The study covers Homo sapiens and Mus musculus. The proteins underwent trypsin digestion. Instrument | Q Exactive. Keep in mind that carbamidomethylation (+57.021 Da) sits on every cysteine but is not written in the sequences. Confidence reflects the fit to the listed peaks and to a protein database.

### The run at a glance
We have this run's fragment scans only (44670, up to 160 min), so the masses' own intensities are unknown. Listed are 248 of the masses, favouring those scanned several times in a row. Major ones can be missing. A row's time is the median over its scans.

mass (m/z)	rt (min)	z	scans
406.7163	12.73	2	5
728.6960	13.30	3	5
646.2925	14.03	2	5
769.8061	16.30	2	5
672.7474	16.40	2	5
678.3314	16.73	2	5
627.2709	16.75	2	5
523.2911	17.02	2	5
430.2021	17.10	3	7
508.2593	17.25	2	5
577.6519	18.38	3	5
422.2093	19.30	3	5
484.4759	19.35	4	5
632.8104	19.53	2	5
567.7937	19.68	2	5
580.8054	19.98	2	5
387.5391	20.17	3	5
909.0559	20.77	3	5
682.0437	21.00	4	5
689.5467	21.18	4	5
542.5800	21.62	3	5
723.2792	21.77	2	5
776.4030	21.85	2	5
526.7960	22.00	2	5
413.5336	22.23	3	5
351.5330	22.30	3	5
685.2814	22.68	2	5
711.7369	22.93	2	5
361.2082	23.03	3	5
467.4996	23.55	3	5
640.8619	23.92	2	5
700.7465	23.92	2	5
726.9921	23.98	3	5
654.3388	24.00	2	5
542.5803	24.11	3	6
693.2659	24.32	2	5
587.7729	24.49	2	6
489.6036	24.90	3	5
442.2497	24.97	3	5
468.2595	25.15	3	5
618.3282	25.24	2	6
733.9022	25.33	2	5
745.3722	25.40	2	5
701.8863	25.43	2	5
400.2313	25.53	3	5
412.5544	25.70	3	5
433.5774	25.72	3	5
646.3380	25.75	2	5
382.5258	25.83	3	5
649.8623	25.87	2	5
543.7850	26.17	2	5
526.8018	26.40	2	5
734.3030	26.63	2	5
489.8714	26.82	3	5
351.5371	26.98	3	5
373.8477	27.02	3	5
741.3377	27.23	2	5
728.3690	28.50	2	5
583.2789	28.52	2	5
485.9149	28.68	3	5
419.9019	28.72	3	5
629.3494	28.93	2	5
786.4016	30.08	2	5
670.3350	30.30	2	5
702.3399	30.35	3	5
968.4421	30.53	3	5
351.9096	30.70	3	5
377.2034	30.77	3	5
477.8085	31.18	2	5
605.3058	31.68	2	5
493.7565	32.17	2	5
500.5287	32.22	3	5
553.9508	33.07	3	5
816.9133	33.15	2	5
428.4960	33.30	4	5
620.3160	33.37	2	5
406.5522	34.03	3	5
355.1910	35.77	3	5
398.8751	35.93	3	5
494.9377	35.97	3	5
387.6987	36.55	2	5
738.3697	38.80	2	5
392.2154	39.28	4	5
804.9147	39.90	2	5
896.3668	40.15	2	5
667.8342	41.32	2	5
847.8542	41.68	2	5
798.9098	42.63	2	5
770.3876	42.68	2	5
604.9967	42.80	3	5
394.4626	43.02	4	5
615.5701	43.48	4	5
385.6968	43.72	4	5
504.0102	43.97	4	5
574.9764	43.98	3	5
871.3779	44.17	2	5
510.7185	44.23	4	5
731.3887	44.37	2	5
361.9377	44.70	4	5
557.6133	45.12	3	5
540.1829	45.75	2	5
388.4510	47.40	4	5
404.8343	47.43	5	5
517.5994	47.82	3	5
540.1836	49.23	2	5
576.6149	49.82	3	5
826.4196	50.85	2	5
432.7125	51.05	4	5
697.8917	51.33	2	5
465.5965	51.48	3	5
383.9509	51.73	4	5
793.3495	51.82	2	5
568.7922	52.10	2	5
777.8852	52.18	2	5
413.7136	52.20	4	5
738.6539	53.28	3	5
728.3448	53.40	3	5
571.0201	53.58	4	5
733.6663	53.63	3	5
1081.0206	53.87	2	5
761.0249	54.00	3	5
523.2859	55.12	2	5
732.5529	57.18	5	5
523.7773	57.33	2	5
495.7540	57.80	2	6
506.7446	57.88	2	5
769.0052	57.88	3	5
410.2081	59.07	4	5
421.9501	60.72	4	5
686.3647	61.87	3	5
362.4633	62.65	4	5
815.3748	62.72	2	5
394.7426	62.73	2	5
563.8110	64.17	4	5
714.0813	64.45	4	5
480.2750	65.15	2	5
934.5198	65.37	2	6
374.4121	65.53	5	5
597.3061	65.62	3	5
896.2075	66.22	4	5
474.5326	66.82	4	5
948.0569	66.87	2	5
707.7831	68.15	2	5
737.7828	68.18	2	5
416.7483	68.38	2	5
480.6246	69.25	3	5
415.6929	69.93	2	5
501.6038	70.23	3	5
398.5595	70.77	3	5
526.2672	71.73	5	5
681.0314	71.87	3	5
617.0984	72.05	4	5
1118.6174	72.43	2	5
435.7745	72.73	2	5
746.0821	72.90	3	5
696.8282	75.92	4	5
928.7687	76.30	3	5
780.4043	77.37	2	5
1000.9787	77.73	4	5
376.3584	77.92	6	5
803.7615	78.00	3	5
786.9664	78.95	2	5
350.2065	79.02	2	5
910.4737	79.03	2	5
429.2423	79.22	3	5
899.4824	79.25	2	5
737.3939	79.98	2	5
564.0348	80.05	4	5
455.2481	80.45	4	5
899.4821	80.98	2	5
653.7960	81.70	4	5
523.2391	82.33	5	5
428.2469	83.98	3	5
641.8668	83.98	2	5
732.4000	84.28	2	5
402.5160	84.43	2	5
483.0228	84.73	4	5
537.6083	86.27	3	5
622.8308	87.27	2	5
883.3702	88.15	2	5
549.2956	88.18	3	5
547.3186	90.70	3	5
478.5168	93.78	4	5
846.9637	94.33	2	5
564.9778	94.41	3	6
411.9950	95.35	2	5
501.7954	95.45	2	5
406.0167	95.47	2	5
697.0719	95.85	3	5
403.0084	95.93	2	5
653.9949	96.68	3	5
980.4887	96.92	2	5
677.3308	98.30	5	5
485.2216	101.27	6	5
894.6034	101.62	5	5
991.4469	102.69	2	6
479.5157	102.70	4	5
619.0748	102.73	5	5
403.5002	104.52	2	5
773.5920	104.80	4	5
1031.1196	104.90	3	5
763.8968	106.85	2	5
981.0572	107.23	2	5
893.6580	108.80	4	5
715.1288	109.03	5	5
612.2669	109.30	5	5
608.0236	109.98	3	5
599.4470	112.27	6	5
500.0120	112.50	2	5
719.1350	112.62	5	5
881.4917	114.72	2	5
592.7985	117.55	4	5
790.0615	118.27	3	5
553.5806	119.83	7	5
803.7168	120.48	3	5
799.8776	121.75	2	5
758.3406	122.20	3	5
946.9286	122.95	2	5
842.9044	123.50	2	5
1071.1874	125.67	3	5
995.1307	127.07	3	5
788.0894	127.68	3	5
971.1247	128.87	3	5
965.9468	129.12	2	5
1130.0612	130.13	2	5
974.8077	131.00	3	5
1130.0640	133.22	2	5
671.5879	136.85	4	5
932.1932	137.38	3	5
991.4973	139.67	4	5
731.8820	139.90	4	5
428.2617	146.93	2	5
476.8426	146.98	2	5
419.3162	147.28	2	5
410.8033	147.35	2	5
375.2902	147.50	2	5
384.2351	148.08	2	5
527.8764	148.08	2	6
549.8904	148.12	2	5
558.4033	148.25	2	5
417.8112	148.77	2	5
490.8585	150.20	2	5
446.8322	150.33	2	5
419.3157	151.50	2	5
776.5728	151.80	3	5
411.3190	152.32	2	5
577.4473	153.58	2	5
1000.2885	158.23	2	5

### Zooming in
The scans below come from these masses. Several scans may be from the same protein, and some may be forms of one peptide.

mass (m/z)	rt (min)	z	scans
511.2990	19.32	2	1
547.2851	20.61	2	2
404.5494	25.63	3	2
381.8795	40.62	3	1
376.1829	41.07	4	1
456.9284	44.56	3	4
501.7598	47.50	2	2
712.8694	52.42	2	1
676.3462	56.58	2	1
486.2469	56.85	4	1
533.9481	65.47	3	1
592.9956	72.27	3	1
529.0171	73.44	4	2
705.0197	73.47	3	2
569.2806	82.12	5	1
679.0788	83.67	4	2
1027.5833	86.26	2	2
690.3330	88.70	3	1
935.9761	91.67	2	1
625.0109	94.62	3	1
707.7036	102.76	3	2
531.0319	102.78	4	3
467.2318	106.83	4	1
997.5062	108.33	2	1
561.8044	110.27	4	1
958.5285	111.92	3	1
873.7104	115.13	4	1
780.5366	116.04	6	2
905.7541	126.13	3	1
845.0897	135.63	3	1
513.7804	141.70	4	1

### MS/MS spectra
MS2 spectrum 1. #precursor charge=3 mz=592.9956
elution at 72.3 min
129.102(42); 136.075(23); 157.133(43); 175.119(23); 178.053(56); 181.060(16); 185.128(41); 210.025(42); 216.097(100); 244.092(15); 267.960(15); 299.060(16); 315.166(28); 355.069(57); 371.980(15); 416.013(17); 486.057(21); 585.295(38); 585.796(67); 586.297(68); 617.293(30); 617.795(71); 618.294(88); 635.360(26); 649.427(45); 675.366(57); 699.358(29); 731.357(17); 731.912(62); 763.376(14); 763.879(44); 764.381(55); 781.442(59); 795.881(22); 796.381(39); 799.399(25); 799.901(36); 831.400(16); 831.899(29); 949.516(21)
Fragment assignments: b2 at 216.097 | y13^2 at 731.912 | y14^2 at 781.442 | y12^2 at 675.366 | b3 at 315.166 | y5 at 635.360 | y1 at 175.119 | y8 at 949.516
Likeliest peptide: SQVISNAKNTVQGFKR (prob. 90%)
Source protein: Heat shock 70 kDa protein 4 (HSPA4, P34932)

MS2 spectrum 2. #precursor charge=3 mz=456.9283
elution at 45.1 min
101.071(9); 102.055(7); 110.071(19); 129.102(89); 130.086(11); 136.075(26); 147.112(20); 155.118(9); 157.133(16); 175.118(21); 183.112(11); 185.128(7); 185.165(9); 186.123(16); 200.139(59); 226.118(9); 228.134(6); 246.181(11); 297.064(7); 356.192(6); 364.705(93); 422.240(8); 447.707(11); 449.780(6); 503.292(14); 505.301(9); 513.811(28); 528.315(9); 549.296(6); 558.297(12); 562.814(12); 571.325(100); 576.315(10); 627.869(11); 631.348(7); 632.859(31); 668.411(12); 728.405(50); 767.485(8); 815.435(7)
Fragment assignments: y9^2 at 571.325 | a2 at 200.139 | y8^2 at 513.811 | y1 at 175.118 | y9-NH3^2 at 562.814 | y10^2 at 627.869 | imm. Q at 101.071 | y8-NH3^2 at 505.301 | b2 at 228.134 | y7^2 at 449.780
Likeliest peptide: NIDQQIKTRPR (prob. 99%)
Source protein: Pre-mRNA-splicing factor 38B (PRPF38B, Q5VTL8)

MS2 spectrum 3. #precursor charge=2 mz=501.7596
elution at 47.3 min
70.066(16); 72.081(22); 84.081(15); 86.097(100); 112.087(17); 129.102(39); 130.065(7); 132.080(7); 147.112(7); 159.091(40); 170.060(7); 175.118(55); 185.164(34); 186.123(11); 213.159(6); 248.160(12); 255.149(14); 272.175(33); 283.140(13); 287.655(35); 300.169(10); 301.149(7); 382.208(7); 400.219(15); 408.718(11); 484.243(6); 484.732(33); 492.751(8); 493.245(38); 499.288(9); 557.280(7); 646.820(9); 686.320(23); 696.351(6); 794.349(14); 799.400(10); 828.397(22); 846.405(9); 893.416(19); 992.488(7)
Fragment assignments: imm. L/I at 86.097 | y1 at 175.118 | imm. W at 159.091 | p-NH3^2 at 493.245 | y4^2 at 287.655 | a2 at 272.175 | y5-NH3 at 686.320 | b6 at 828.397 | imm. R-NH3 at 112.087 | y6^2 at 408.718 | y6-NH3 at 799.400 | b2 at 300.169 | p-H2O^2 at 492.751 | b5-NH3 at 696.351
Likeliest peptide: WLEQRDR (prob. 95%)
Source protein: Splicing factor 3A subunit 1 (SF3A1, Q15459)

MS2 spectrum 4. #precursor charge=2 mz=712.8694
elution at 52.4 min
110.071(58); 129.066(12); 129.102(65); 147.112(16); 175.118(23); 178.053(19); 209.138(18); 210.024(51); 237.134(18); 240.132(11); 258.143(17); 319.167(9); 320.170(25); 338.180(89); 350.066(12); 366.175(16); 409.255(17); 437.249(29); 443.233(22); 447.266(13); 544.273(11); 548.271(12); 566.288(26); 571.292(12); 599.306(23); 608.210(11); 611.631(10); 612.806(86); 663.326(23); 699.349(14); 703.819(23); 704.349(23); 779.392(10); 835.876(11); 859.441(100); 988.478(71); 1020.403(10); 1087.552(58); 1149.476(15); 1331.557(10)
Fragment assignments: y7 at 859.441 | b3 at 338.180 | y10^2 at 612.806 | y8 at 988.478 | y9 at 1087.552 | imm. H at 110.071 | b4 at 437.249 | b5 at 566.288 | b3-H2O at 320.170 | y1 at 175.118 | p-NH3^2 at 704.349 | y11^2 at 663.326 | int(HV-CO) at 209.138 | int(HV) at 237.134 | int(EK) at 258.143 | a4 at 409.255 | int(HVE) at 366.175 | y4 at 447.266 | b5-H2O at 548.271 | y9^2 at 544.273 | int(EK-H2O) at 240.132 | y3 at 319.167
Likeliest peptide: VTHVEPWEKGSR (prob. 99%)
Source protein: Pre-mRNA-splicing factor 38B (PRPF38B, Q5VTL8)

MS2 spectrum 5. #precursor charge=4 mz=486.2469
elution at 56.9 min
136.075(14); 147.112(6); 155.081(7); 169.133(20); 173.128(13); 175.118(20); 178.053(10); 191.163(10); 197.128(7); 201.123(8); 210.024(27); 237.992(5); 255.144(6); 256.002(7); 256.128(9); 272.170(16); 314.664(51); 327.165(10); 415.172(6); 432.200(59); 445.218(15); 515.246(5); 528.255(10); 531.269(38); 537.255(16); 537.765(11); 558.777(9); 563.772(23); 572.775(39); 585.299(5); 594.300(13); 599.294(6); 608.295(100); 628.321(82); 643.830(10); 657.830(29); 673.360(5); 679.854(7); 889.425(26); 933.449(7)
Fragment assignments: b12^2 at 608.295 | y5 at 628.321 | y3 at 432.200 | y5^2 at 314.664 | b11^2 at 572.775 | y4 at 531.269 | b13^2 at 657.830 | b8 at 889.425 | b11-H2O^2 at 563.772 | y1 at 175.118 | int(VP-CO) at 169.133 | y2 at 272.170 | b10^2 at 537.255 | b8^2 at 445.218 | int(PQPDR) at 594.300 | b10-H2O^2 at 528.255 | int(PSAA) at 327.165 | int(PSA) at 256.128 | b2 at 155.081 | int(VP) at 197.128 | a3 at 255.144 | y3-NH3 at 415.172 | b12-H2O^2 at 599.294
Likeliest peptide: GPQPDRTHPSAAVPVCPR (prob. 99%)
Source protein: MAP7 domain-containing protein 1 (MAP7D1, Q3KQU3)

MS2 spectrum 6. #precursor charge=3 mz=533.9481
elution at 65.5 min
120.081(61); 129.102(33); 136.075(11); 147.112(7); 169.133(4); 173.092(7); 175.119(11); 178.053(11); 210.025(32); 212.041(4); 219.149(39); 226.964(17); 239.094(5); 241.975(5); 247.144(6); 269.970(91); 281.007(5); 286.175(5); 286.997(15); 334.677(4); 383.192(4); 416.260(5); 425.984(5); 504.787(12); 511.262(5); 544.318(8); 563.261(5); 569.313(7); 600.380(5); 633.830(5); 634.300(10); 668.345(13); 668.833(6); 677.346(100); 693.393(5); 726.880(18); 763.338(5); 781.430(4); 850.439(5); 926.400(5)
Fragment assignments: y11^2 at 677.346 | imm. F at 120.081 | a2 at 219.149 | y12^2 at 726.880 | y11-H2O^2 at 668.345 | y8^2 at 504.787 | y1 at 175.119 | y9^2 at 569.313 | y11-NH3^2 at 668.833 | b2 at 247.144 | y10^2 at 633.830 | y5 at 600.380 | y3 at 416.260
Likeliest peptide: FVSEEHRDLALQR (prob. 99%)
Source protein: Epithelial splicing regulatory protein 1 (ESRP1, Q6NXG1)

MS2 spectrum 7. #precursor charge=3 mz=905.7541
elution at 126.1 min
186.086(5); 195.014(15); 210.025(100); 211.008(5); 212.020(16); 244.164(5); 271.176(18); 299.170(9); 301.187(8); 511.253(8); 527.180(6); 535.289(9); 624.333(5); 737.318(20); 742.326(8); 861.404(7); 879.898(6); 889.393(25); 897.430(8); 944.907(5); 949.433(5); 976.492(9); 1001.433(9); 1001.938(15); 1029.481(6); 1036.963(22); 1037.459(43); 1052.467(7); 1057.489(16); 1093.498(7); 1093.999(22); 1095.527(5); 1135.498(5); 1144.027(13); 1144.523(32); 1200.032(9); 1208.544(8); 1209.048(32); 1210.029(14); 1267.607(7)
Fragment assignments: y18^2 at 1037.459 | y21^2 at 1209.048 | y20^2 at 1144.523 | y19^2 at 1093.999 | a4 at 271.176 | y17^2 at 1001.938 | y21-H2O^2 at 1200.032 | b4 at 299.170 | y9 at 976.492 | y5 at 535.289 | b6-H2O at 511.253 | y3 at 301.187 | y15^2 at 879.898 | b7-H2O at 624.333 | y20-H2O^2 at 1135.498 | b3 at 186.086 | y2 at 244.164
Likeliest peptide: AGGIETIAN(+0.98)EYSDRCTPACISFGPK (prob. 75%)
Source protein: Heat shock 70 kDa protein 4 (HSPA4, P34932), if the peptide is right

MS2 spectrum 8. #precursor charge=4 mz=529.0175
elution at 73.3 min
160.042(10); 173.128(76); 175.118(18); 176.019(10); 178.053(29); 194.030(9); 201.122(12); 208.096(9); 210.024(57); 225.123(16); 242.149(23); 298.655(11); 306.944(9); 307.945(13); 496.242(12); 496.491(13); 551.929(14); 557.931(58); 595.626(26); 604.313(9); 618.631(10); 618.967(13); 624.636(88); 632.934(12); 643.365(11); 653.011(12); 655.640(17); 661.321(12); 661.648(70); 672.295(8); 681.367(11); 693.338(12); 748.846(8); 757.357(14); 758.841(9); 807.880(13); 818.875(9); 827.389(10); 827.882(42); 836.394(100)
Fragment assignments: y13^2 at 836.394 | y15^3 at 624.636 | int(SI-CO) at 173.128 | y13^3 at 557.931 | y13-NH3^2 at 827.882 | y14^3 at 595.626 | b2 at 242.149 | y1 at 175.118 | b2-NH3 at 225.123 | y11^2 at 757.357 | y12^2 at 807.880 | int(SI) at 201.122 | y13-H2O^2 at 827.389 | y11-NH3^2 at 748.846
Likeliest peptide: LQSIGTENTEENRRFYR (prob. 90%)
Source protein: Fructose-bisphosphate aldolase A (ALDOA, P04075)

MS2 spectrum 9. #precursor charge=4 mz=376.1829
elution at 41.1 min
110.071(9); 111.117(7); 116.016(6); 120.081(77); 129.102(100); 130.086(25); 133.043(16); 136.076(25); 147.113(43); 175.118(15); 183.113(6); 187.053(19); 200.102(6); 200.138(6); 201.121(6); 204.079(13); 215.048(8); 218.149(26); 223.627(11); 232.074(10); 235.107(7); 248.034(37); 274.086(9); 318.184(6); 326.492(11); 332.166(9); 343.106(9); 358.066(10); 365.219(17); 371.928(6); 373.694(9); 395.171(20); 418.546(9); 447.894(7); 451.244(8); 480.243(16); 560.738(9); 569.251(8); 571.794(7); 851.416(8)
Fragment assignments: y1-H2O at 129.102 | imm. F at 120.081 | y1 at 147.113 | y2 at 218.149 | y1-NH3 at 130.086 | imm. Y at 136.076 | y3 at 365.219 | y4 at 480.243 | a1 at 133.043 | a2 at 204.079 | b2 at 232.074 | b3-NH3 at 343.106 | b10-NH3^2 at 560.738 | b10^2 at 569.251 | y8 at 851.416 | y10^2 at 571.794 | y12^3 at 447.894 | p-NH3^4 at 371.928 | y2-NH3 at 201.121 | y3^2 at 183.113 | int(AQ) at 200.102 | y2-H2O at 200.138
Likeliest peptide: CAQYKKDGADFAK (prob. 99%)
Source protein: Fructose-bisphosphate aldolase A (ALDOA, P04075) (or a close relative)

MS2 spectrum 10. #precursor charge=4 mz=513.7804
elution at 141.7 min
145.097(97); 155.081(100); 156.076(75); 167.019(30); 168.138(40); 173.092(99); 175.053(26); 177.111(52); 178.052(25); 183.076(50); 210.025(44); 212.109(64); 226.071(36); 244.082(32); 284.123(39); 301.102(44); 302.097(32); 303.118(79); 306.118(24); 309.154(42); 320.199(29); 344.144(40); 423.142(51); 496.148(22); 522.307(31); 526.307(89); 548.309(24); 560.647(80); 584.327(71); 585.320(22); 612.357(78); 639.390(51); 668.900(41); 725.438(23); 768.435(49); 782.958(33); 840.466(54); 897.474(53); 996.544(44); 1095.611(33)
Fragment assignments: a2 at 173.092 | y4 at 526.307 | y14^3 at 560.647 | y10^2 at 612.357 | y1 at 156.076 | y15^3 at 584.327 | y14^2 at 840.466 | y7 at 897.474 | y5 at 639.390 | b2-H2O at 183.076 | y6 at 768.435 | y8 at 996.544 | y11^2 at 668.900 | int(DDL) at 344.144 | b3-H2O at 284.123 | y9 at 1095.611 | y13^2 at 782.958 | int(ADD) at 302.097 | y13^3 at 522.307 | y5^2 at 320.199 | y9^2 at 548.309 | y12^2 at 725.438
Likeliest peptide: EATADDLIKVVEELTRIH (prob. 99%)
Source protein: DNA damage-binding protein 1 (DDB1, Q16531)

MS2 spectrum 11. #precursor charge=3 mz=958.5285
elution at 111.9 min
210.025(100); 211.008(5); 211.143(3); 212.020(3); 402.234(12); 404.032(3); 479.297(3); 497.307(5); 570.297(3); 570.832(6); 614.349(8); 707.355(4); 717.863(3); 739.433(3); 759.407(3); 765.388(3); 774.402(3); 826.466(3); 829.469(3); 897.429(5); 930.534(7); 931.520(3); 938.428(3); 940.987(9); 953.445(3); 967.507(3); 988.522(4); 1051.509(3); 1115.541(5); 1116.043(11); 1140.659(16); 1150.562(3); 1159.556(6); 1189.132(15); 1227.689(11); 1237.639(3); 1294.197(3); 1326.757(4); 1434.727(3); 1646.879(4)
Fragment assignments: y11 at 1140.659 | y23^2 at 1189.132 | y4 at 402.234 | y12 at 1227.689 | y12^2 at 614.349 | b10 at 930.534 | y11^2 at 570.832 | b5 at 497.307 | b16 at 1646.879 | y13 at 1326.757 | y25^2 at 1294.197 | y8 at 829.469 | b5-H2O at 479.297 | b14 at 1434.727 | b15^2 at 774.402 | b14^2 at 717.863
Likeliest peptide: ASKPLPPAPAPDEYLVSPITGEKIPASK (prob. 90%)
Source protein: Splicing factor 3A subunit 1 (SF3A1, Q15459)

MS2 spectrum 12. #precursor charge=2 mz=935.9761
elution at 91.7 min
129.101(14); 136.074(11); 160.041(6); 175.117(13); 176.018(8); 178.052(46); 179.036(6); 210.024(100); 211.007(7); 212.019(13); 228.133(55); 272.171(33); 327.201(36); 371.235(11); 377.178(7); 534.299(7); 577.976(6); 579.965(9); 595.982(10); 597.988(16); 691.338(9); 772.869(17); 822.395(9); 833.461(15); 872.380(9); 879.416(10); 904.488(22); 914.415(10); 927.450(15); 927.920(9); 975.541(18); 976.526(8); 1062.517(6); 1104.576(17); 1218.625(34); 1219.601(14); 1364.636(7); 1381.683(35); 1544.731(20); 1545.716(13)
Fragment assignments: b2 at 228.133 | b3 at 327.201 | y12 at 1381.683 | y11 at 1218.625 | y2 at 272.171 | y8 at 904.488 | y13 at 1544.731 | y9 at 975.541 | y10 at 1104.576 | y13^2 at 772.869 | p-NH3^2 at 927.450 | y7 at 833.461 | y1 at 175.117 | imm. Y at 136.074 | y3 at 371.235 | y15^2 at 879.416 | y14^2 at 822.395 | y12^2 at 691.338 | int(NVY) at 377.178 | y12-NH3 at 1364.636 | y4 at 534.299
Likeliest peptide: INVYYNEAAGNKYVPR (prob. 99%)
Source protein: Tubulin beta-2A chain (TUBB2A, Q13885)

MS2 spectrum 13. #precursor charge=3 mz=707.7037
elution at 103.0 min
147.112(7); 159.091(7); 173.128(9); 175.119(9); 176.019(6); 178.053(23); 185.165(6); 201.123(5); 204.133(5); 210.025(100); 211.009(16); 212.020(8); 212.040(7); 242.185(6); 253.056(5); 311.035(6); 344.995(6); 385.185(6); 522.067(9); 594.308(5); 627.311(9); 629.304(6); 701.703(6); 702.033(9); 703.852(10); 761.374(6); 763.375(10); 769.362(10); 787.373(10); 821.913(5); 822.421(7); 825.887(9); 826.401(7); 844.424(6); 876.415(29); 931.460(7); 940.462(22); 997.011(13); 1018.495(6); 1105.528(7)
Fragment assignments: y14^2 at 876.415 | y15^2 at 940.462 | y16^2 at 997.011 | y11^2 at 703.852 | y15^3 at 627.311 | p-NH3^3 at 702.033 | y13^2 at 825.887 | y1 at 175.119 | y15-H2O^2 at 931.460 | y12^2 at 761.374 | b2 at 242.185 | p-H2O^3 at 701.703
Likeliest peptide: KLKTEDSLMPEEEFLRR (prob. 90%)
Source protein: Splicing factor 3A subunit 1 (SF3A1, Q15459)

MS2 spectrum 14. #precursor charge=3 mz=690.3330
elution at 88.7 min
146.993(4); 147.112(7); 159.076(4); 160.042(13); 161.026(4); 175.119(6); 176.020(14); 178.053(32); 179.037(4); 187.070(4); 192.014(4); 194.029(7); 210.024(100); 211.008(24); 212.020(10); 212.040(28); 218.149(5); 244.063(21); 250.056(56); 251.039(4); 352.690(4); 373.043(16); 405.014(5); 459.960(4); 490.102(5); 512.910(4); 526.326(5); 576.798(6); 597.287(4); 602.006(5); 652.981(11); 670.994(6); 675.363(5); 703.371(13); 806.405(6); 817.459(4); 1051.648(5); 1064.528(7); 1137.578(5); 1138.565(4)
Fragment assignments: y1 at 147.112 | y7 at 806.405 | y6 at 675.363 | y2 at 218.149
Likeliest peptide: (+42.01)-ANSAKAEEYEKMSLEQAK (prob. 55%)
Source protein: mRNA cap guanine-N(7) methyltransferase (RNMT, O43148), if the peptide is right

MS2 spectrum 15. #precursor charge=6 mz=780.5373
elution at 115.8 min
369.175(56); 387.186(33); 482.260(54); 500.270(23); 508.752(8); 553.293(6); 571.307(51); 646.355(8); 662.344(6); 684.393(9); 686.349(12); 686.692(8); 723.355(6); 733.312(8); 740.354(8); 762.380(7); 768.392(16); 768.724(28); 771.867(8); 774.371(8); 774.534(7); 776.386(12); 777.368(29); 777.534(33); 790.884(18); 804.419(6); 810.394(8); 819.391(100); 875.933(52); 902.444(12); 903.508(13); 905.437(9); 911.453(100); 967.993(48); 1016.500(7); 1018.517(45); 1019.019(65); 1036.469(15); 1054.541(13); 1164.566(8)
Fragment assignments: p-H2O^6 at 777.534 | y11-H2O^2 at 662.344
Likeliest peptide: TALHYAAERDEACVEVLLEY(+79.97)GANPNALDGNRDTPLHWAAFK (prob. 25%); else QEALQTEFNTYQLALQDTEEMLNKGY(+79.97)VEHSAVLSELQATR (prob. 5%)

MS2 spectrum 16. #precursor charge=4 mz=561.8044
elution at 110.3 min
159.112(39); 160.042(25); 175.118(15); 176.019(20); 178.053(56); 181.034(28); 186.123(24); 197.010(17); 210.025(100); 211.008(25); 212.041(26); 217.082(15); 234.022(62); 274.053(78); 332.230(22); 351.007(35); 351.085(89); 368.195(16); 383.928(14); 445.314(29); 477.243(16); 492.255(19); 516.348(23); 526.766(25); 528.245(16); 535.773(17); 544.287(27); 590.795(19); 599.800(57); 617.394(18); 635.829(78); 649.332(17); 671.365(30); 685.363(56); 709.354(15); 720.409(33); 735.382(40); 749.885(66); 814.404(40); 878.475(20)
Fragment assignments: b11^2 at 635.829 | b13^2 at 749.885 | b12^2 at 685.363 | b14^2 at 814.404 | y4 at 445.314 | y5 at 516.348 | y3 at 332.230 | y6 at 617.394 | b8^2 at 477.243
Likeliest peptide: (-17.03)-QLAERRTDIFGVEETAIGKK (prob. 90%)
Source protein: Splicing factor 3A subunit 1 (SF3A1, Q15459)

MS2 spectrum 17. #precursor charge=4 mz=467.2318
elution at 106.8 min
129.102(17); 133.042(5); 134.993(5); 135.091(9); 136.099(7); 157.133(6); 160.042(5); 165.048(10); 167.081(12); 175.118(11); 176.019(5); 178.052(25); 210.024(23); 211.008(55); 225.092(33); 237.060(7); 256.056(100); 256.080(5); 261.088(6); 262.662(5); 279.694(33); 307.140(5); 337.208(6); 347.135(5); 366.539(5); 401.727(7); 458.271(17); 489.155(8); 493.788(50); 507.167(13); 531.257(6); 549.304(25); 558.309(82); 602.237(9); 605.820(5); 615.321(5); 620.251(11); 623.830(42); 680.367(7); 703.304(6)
Fragment assignments: y9^2 at 558.309 | y8^2 at 493.788 | y10^2 at 623.830 | y4^2 at 279.694 | y9-H2O^2 at 549.304 | y7^2 at 458.271 | b4 at 507.167 | b5 at 620.251 | y1 at 175.118 | b5-H2O at 602.237 | b4-H2O at 489.155 | y6^2 at 401.727 | y11^2 at 680.367 | y5^2 at 337.208 | int(ME) at 261.088 | b3 at 347.135 | y10-NH3^2 at 615.321 | imm. C(cam) at 133.042
Likeliest peptide: QMSCLMEALEDKRVR (prob. 99%)
Source protein: Golgi apparatus protein 1 (GLG1, Q92896)

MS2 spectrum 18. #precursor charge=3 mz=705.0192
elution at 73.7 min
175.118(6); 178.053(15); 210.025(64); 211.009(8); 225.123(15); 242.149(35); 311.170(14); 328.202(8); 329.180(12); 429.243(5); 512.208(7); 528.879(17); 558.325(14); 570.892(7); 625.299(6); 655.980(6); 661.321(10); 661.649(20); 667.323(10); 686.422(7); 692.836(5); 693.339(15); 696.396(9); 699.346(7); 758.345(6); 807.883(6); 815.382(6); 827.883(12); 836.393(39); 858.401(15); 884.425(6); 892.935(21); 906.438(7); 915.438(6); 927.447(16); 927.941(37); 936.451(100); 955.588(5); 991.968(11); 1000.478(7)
Same neutral mass as scan 8, in a different charge state and at about the same time. Shared peaks include scan 8's b2, y1, y12^2 and y13^2.
Fragment assignments: y15^2 at 936.451 | y13^2 at 836.393 | y15-NH3^2 at 927.941 | b2 at 242.149 | y14^2 at 892.935 | b9-NH3 at 927.447 | b2-NH3 at 225.123 | b3-H2O at 311.170 | b3 at 329.180 | y13-NH3^2 at 827.883 | y16-NH3^2 at 991.968 | y16^3 at 667.323 | p-NH3^3 at 699.346 | y16^2 at 1000.478 | y1 at 175.118 | y14-NH3^2 at 884.425 | y12^2 at 807.883 | y10^2 at 692.836
Likeliest peptide: LQSIGTENTEENRRFYR (prob. 90%)
Source protein: Fructose-bisphosphate aldolase A (ALDOA, P04075)

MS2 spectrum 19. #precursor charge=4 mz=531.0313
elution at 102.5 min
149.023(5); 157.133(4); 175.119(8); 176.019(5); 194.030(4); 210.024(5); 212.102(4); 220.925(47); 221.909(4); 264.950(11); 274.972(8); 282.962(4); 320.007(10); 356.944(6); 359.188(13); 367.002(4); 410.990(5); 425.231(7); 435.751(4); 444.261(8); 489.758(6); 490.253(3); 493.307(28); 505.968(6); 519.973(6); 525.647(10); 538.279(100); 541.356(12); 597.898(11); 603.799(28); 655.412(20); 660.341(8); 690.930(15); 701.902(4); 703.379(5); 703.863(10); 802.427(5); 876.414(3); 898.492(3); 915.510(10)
Same neutral mass as scan 13, at another charge. The peaks in common include that scan's y1, y11^2 and y14^2.
Fragment assignments: y8^2 at 538.279 | y9^2 at 603.799 | y8^3 at 359.188 | b8 at 915.510 | y11^2 at 703.863 | y10^2 at 660.341 | y1 at 175.119 | y6^2 at 425.231 | y7^2 at 489.758 | b7 at 802.427 | b8-NH3 at 898.492 | y14^2 at 876.414
Likeliest peptide: KLKTEDSLMPEEEFLRR (prob. 99%)
Source protein: Splicing factor 3A subunit 1 (SF3A1, Q15459)

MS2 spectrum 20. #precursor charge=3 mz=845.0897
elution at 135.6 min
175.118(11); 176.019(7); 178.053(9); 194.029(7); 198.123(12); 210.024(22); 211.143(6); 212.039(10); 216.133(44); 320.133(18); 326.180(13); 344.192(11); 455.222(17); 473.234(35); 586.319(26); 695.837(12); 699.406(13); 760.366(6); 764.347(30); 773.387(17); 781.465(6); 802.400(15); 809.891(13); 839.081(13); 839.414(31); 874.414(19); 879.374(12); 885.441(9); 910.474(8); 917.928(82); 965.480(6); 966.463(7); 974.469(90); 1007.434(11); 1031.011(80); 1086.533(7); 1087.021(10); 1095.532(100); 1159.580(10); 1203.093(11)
Fragment assignments: y18^2 at 1095.532 | y16^2 at 974.469 | y15^2 at 917.928 | y17^2 at 1031.011 | int(SK) at 216.133 | b5 at 473.234 | p-NH3^3 at 839.414 | y6 at 764.347 | b6 at 586.319 | y14^2 at 874.414 | y19^3 at 773.387 | b5-H2O at 455.222 | y20^3 at 802.400 | y13^2 at 809.891 | b4-H2O at 326.180 | b7 at 699.406 | p-H2O^3 at 839.081 | y11^2 at 695.837 | int(SK-H2O) at 198.123 | y7 at 879.374 | y1 at 175.118 | y8 at 1007.434 | y20^2 at 1203.093 | b4 at 344.192 | y18-NH3^2 at 1087.021 | y19^2 at 1159.580 | b16^2 at 885.441 | y18-H2O^2 at 1086.533 | y12^2 at 760.366
Likeliest peptide: GASKEILSEVERNLQDAMQVCR (prob. 99%)
Source protein: T-complex protein 1 subunit gamma (CCT3, P49368)

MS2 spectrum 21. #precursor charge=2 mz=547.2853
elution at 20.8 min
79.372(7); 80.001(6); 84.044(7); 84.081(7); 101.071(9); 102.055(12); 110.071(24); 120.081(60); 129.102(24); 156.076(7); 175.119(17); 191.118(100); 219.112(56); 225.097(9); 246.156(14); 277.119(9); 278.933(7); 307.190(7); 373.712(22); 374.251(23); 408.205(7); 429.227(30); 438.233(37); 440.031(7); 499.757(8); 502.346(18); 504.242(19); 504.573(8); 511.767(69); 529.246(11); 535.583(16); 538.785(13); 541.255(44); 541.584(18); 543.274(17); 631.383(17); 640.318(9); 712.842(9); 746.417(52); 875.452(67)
Fragment assignments: a2 at 191.118 | y8^2 at 511.767 | y7 at 875.452 | imm. F at 120.081 | b2 at 219.112 | y6 at 746.417 | y7^2 at 438.233 | y7-H2O^2 at 429.227 | y3 at 374.251 | y6^2 at 373.712 | y4 at 502.346 | y5 at 631.383 | y1 at 175.119 | y2 at 246.156 | imm. E at 102.055 | int(FE) at 277.119 | imm. E-H2O at 84.044 | imm. K-NH3 at 84.081 | y5-H2O^2 at 307.190
Likeliest peptide: AFEDEKKAR (prob. 99%)
Source protein: Proliferation-associated protein 2G4 (PA2G4, Q9UQ80)

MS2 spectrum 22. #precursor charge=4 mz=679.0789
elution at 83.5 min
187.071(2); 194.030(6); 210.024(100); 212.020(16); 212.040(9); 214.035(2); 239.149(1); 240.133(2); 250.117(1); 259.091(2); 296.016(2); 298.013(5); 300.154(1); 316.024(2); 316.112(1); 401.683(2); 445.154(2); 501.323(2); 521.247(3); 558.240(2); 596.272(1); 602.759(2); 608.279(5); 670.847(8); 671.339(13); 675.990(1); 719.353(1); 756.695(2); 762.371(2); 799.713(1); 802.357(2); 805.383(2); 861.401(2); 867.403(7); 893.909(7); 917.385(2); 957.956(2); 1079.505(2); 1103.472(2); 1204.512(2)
Fragment assignments: y23^3 at 867.403 | y16^2 at 893.909 | y6 at 608.279 | y5 at 521.247 | y21^3 at 805.383 | y8^2 at 401.683 | y11 at 1204.512 | y8 at 802.357 | y9 at 917.385 | y17^2 at 957.956 | y20^3 at 762.371 | b5 at 558.240 | y11^2 at 602.759 | y10 at 1103.472 | y19^3 at 719.353 | y16^3 at 596.272 | b3 at 300.154
Likeliest peptide: IGEEEIQKPEEKVTWDGHSGSMAR (prob. 99%)
Source protein: Splicing factor 3A subunit 1 (SF3A1, Q15459)

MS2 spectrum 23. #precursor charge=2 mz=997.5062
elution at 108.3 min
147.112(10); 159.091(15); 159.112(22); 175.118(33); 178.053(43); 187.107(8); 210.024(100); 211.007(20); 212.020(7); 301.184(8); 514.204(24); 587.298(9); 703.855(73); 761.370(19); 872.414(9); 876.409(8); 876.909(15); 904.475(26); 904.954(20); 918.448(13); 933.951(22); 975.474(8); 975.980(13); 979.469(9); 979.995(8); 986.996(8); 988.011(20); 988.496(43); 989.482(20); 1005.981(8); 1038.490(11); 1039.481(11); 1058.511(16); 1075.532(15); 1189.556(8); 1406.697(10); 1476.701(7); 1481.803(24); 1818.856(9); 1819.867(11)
Fragment assignments: y11^2 at 703.855 | p-NH3^2 at 988.496 | y1 at 175.118 | p-H2O^2 at 988.011 | y12^2 at 761.370 | y8-NH3 at 1058.511 | y14^2 iso1 at 876.909 | y8 at 1075.532 | b8 at 918.448 | b15 iso1 at 1819.867 | y11 at 1406.697 | b5 at 587.298 | b15 at 1818.856 | y14^2 at 876.409 | y9-NH3 at 1189.556
Likeliest peptide: LKTEDSLMPEEEFLRR via the M+1 peak (prob. 90%)
Source protein: Splicing factor 3A subunit 1 (SF3A1, Q15459)

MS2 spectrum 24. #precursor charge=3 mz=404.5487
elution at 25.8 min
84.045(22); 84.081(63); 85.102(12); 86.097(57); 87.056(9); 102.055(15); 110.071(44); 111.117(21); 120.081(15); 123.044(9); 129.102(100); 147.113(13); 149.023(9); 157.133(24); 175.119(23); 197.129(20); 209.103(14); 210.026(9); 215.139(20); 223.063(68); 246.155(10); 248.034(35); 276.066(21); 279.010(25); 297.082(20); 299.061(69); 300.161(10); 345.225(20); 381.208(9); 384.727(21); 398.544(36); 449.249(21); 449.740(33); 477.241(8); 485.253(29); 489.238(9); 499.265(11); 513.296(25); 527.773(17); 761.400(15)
Fragment assignments: imm. K-NH3 at 84.081 | imm. L/I at 86.097 | imm. H at 110.071 | p-H2O^3 at 398.544 | y7^2 at 449.740 | y8^2 at 485.253 | y1 at 175.119 | imm. E-H2O at 84.045 | y3 at 345.225 | a2 at 215.139 | y6 at 761.400 | a1 at 102.055 | y2 at 246.155 | y7^3 at 300.161 | y6^2 at 381.208
Likeliest peptide: ELAHCQKVAR (prob. 99%)
Source protein: DNA-directed RNA polymerase, mitochondrial (POLRMT, O00411)

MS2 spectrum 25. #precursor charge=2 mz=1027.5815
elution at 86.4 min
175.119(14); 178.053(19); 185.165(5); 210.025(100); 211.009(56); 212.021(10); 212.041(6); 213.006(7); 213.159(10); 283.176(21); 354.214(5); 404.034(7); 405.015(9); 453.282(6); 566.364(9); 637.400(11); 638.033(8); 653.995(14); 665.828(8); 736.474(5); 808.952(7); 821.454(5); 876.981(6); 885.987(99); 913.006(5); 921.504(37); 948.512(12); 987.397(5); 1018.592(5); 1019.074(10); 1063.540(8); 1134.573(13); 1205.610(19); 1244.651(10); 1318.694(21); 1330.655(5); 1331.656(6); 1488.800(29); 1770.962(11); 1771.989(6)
Fragment assignments: y18^2 at 885.987 | y19^2 at 921.504 | y15 at 1488.800 | int(PGK) at 283.176 | y13 at 1318.694 | y12 at 1205.610 | y1 at 175.119 | y11 at 1134.573 | y9 at 948.512 | y18 at 1770.962 | b2 at 213.159 | p-NH3^2 at 1019.074 | b6 at 566.364 | y10 at 1063.540 | y16^2 at 808.952 | y18-H2O^2 at 876.981 | int(PGKGI) at 453.282 | int(APGK) at 354.214 | b8 at 736.474 | a2 at 185.165
Likeliest peptide: IVAPGKGILAADESTGSIAKR (prob. 99%)
Source protein: Fructose-bisphosphate aldolase A (ALDOA, P04075)

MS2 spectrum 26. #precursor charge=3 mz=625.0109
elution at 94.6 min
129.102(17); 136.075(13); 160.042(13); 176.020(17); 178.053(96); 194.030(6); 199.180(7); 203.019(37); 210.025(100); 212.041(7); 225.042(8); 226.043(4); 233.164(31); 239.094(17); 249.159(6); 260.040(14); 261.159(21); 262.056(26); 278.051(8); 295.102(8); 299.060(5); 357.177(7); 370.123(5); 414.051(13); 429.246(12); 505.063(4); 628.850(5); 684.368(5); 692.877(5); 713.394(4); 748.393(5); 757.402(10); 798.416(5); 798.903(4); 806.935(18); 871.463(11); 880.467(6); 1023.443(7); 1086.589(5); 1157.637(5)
Fragment assignments: a2 at 233.164 | b2 at 261.159 | y16^2 at 806.935 | y1-H2O at 129.102 | y4 at 429.246 | y9 at 871.463 | y15^2 at 757.402 | int(VEQ) at 357.177 | y17^2 at 880.467 | y13^2 at 628.850 | y14-NH3^2 at 684.368 | y11 at 1086.589 | y14^2 at 692.877 | y15-H2O^2 at 748.393 | y16-NH3^2 at 798.416 | y12 at 1157.637 | y7 at 713.394
Likeliest peptide: LFVEQVASKGTGLNPNAK (prob. 99%)
Source protein: La-related protein 4 (LARP4, Q71RC2)

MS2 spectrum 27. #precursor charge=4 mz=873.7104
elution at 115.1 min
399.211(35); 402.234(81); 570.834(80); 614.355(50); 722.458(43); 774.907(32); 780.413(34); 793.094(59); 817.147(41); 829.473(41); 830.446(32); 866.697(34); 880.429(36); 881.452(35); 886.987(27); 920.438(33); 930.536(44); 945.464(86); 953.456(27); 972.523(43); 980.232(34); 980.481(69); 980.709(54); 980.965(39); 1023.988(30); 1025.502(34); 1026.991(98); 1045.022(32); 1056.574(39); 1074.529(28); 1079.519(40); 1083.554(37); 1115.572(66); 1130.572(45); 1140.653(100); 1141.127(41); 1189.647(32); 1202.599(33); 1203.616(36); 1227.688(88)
Compared with scan 11, the neutral mass is about 618.25 Da heavier. The peaks in common include scan 11's y4, y8, y11, y11^2, y12 and y12^2. Shifted by that mass, divided by the ion's charge: that scan's b5 to 1115.572 (b10 here), b14^2 to 1026.991 (b19^2 here).
Fragment assignments: y11 at 1140.653 | b19^2 at 1026.991 | y12 at 1227.688 | b18^2 at 945.464 | y4 at 402.234 | y11^2 at 570.834 | b10 at 1115.572 | y23^3 at 793.094 | y12^2 at 614.355 | y9 at 930.536 | y18^2 at 972.523 | y8 at 829.473 | y20^2 at 1056.574 | b20^2 at 1083.554 | b15^2 at 774.907 | b20-H2O^2 at 1074.529
Likeliest peptide: DYDPKASKPLPPAPAPDEYLVSPITGEKIPASK (prob. 90%)
Source protein: Splicing factor 3A subunit 1 (SF3A1, Q15459)

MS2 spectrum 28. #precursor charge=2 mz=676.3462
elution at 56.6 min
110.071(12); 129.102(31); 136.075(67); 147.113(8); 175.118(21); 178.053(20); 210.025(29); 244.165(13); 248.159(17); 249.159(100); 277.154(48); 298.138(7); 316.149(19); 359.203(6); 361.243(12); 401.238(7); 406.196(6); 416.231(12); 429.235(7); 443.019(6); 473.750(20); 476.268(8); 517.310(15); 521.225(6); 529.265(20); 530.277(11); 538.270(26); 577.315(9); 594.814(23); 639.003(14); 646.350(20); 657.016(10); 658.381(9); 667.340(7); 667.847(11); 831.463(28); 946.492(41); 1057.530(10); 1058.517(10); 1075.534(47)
Fragment assignments: a2 at 249.159 | imm. Y at 136.075 | b2 at 277.154 | y9 at 1075.534 | y8 at 946.492 | y7 at 831.463 | y9^2 at 538.270 | y10^2 at 594.814 | y1 at 175.118 | y8^2 at 473.750 | y5 at 646.350 | y9-H2O^2 at 529.265 | y4 at 517.310 | p-H2O^2 iso1 at 667.847 | y9-NH3 at 1058.517 | y9-H2O at 1057.530 | p-H2O^2 at 667.340 | b4 at 521.225 | b3 at 406.196
Likeliest peptide: YLEN(+0.98)GKETLQR (prob. 99%)
Source protein: HLA class I histocompatibility antigen, C alpha chain (HLA-C, P10321) (or a close relative)

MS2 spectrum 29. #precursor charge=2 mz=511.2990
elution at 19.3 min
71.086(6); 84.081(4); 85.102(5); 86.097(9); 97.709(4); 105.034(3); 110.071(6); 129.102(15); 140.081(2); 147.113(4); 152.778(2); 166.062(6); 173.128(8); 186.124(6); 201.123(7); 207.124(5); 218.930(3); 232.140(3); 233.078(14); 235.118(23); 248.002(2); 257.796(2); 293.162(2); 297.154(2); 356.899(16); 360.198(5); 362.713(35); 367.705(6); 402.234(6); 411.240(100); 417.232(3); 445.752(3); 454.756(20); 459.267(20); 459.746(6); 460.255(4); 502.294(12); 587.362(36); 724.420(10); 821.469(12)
Fragment assignments: y7^2 at 411.240 | y5 at 587.362 | y6^2 at 362.713 | int(PH) at 235.118 | y8^2 at 454.756 | y4 at 459.267 | p-H2O^2 at 502.294 | y7 at 821.469 | y6 at 724.420 | imm. L/I at 86.097 | a2 at 173.128 | b2 at 201.123 | imm. H at 110.071 | int(PH-CO) at 207.124 | y3 at 360.198 | imm. K-NH3 at 84.081 | y8-H2O^2 at 445.752 | y2 at 232.140
Likeliest peptide: LSPHKVQGR (prob. 99%)
Source protein: Immortalization up-regulated protein (IMUP, Q9GZP8)

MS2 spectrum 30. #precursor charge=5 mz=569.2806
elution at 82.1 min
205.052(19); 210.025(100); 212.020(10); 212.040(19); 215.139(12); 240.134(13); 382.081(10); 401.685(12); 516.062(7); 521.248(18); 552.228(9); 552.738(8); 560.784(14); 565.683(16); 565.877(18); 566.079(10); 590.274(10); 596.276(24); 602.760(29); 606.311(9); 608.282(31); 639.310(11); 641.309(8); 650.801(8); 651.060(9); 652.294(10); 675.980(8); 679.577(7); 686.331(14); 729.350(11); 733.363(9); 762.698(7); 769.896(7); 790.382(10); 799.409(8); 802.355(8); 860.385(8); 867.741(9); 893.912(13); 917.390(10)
Fragment assignments: y6 at 608.282 | y11^2 at 602.760 | y16^3 at 596.276 | y5 at 521.248 | p-NH3^5 at 565.683 | b6 at 686.331 | y16^2 at 893.912 | y8^2 at 401.685 | y12^2 at 652.294 | y9 at 917.390 | y6-H2O at 590.274 | y10^2 at 552.228 | y8 at 802.355 | b7 at 799.409 | b13^2 at 769.896
Likeliest peptide: KIGEEEIQKPEEKVTWDGHSGSMAR via the M+1 peak (prob. 70%); else KIGEEEIQ(+0.98)KPEEKVTWDGHSGSMAR (prob. 20%)
Source protein: Splicing factor 3A subunit 1 (SF3A1, Q15459)

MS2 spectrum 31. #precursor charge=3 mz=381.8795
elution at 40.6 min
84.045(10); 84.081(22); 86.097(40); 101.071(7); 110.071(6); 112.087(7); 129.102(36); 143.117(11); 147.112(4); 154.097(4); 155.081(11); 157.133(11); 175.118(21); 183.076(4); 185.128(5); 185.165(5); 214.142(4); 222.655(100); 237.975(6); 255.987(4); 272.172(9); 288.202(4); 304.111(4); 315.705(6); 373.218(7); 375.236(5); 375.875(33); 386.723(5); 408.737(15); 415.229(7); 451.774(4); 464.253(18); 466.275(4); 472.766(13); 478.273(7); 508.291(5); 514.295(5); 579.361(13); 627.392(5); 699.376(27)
Fragment assignments: imm. L/I at 86.097 | p-H2O^3 at 375.875 | y1 at 175.118 | y8-NH3^2 at 464.253 | y7^2 at 408.737 | y8^2 at 472.766 | imm. Q-NH3 at 84.045 | imm. R-NH3 at 112.087 | a1 at 101.071 | y6^2 at 373.218 | y5^2 at 315.705 | y3 at 375.236 | y2 at 288.202 | b2-NH3 at 183.076
Likeliest peptide: QAQADRVSLR (prob. 99%)
Source protein: HLA class I histocompatibility antigen, C alpha chain (HLA-C, P10321)

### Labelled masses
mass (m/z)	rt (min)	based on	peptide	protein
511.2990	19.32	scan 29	LSPHKVQGR	IMUP
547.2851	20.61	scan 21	AFEDEKKAR	PA2G4
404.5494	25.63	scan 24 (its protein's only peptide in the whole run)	ELAHCQKVAR	POLRMT (rests on one peptide)
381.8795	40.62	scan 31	QAQADRVSLR	HLA-C
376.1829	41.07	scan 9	CAQYKKDGADFAK	ALDOA (or a close relative)
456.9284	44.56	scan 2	NIDQQIKTRPR	PRPF38B
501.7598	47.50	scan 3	WLEQRDR	SF3A1
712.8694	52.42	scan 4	VTHVEPWEKGSR	PRPF38B
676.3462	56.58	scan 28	YLEN(+0.98)GKETLQR	HLA-C (or a close relative)
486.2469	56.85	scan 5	GPQPDRTHPSAAVPVCPR	MAP7D1
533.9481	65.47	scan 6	FVSEEHRDLALQR	ESRP1
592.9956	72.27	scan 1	SQVISNAKNTVQGFKR	HSPA4
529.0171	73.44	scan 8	LQSIGTENTEENRRFYR	ALDOA
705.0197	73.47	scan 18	LQSIGTENTEENRRFYR	ALDOA
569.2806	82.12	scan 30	KIGEEEIQKPEEKVTWDGHSGSMAR via the M+1 peak (uncertain)	SF3A1
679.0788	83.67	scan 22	IGEEEIQKPEEKVTWDGHSGSMAR	SF3A1
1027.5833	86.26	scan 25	IVAPGKGILAADESTGSIAKR	ALDOA
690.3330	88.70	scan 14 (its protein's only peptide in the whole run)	(+42.01)-ANSAKAEEYEKMSLEQAK (uncertain)	RNMT, if the peptide is right (rests on one peptide)
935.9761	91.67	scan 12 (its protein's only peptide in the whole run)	INVYYNEAAGNKYVPR	TUBB2A (rests on one peptide)
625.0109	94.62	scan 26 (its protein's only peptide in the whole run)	LFVEQVASKGTGLNPNAK	LARP4 (rests on one peptide)
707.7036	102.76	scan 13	KLKTEDSLMPEEEFLRR	SF3A1
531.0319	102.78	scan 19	KLKTEDSLMPEEEFLRR	SF3A1
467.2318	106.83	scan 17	QMSCLMEALEDKRVR	GLG1
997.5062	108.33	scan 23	LKTEDSLMPEEEFLRR via the M+1 peak	SF3A1
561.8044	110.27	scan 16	(-17.03)-QLAERRTDIFGVEETAIGKK	SF3A1
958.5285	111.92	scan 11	ASKPLPPAPAPDEYLVSPITGEKIPASK	SF3A1
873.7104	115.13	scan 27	DYDPKASKPLPPAPAPDEYLVSPITGEKIPASK	SF3A1
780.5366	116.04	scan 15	TALHYAAERDEACVEVLLEY(+79.97)GANPNALDGNRDTPLHWAAFK (only a guess)	-
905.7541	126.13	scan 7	AGGIETIAN(+0.98)EYSDRCTPACISFGPK (uncertain)	HSPA4, if the peptide is right
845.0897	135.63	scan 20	GASKEILSEVERNLQDAMQVCR	CCT3
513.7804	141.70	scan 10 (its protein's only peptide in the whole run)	EATADDLIKVVEELTRIH	DDB1 (rests on one peptide)

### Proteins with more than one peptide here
- Scans 2 and 4: 2 peptides of Pre-mRNA-splicing factor 38B (PRPF38B, Q5VTL8). These scans cover residues 93-104 and 228-238 of its 546 residues.
- Scans 3, 11, 13, 16, 19, 22, 23, 27 and 30: 8 peptides of Splicing factor 3A subunit 1 (SF3A1, Q15459). These scans cover residues 392-424, 438-444, 468-511 and 684-700 of its 793 residues.
- Scans 8, 9, 18 and 25: 3 peptides of Fructose-bisphosphate aldolase A (ALDOA, P04075). These scans cover residues 23-60 and 135-147 of its 364 residues. 1 of the peptides could also come from a close relative.
- Scans 28 and 31: 2 peptides of HLA class I histocompatibility antigen, C alpha chain (HLA-C, P10321). These scans cover residues 94-103 and 195-205 of its 366 residues. 1 of the peptides could also come from a close relative.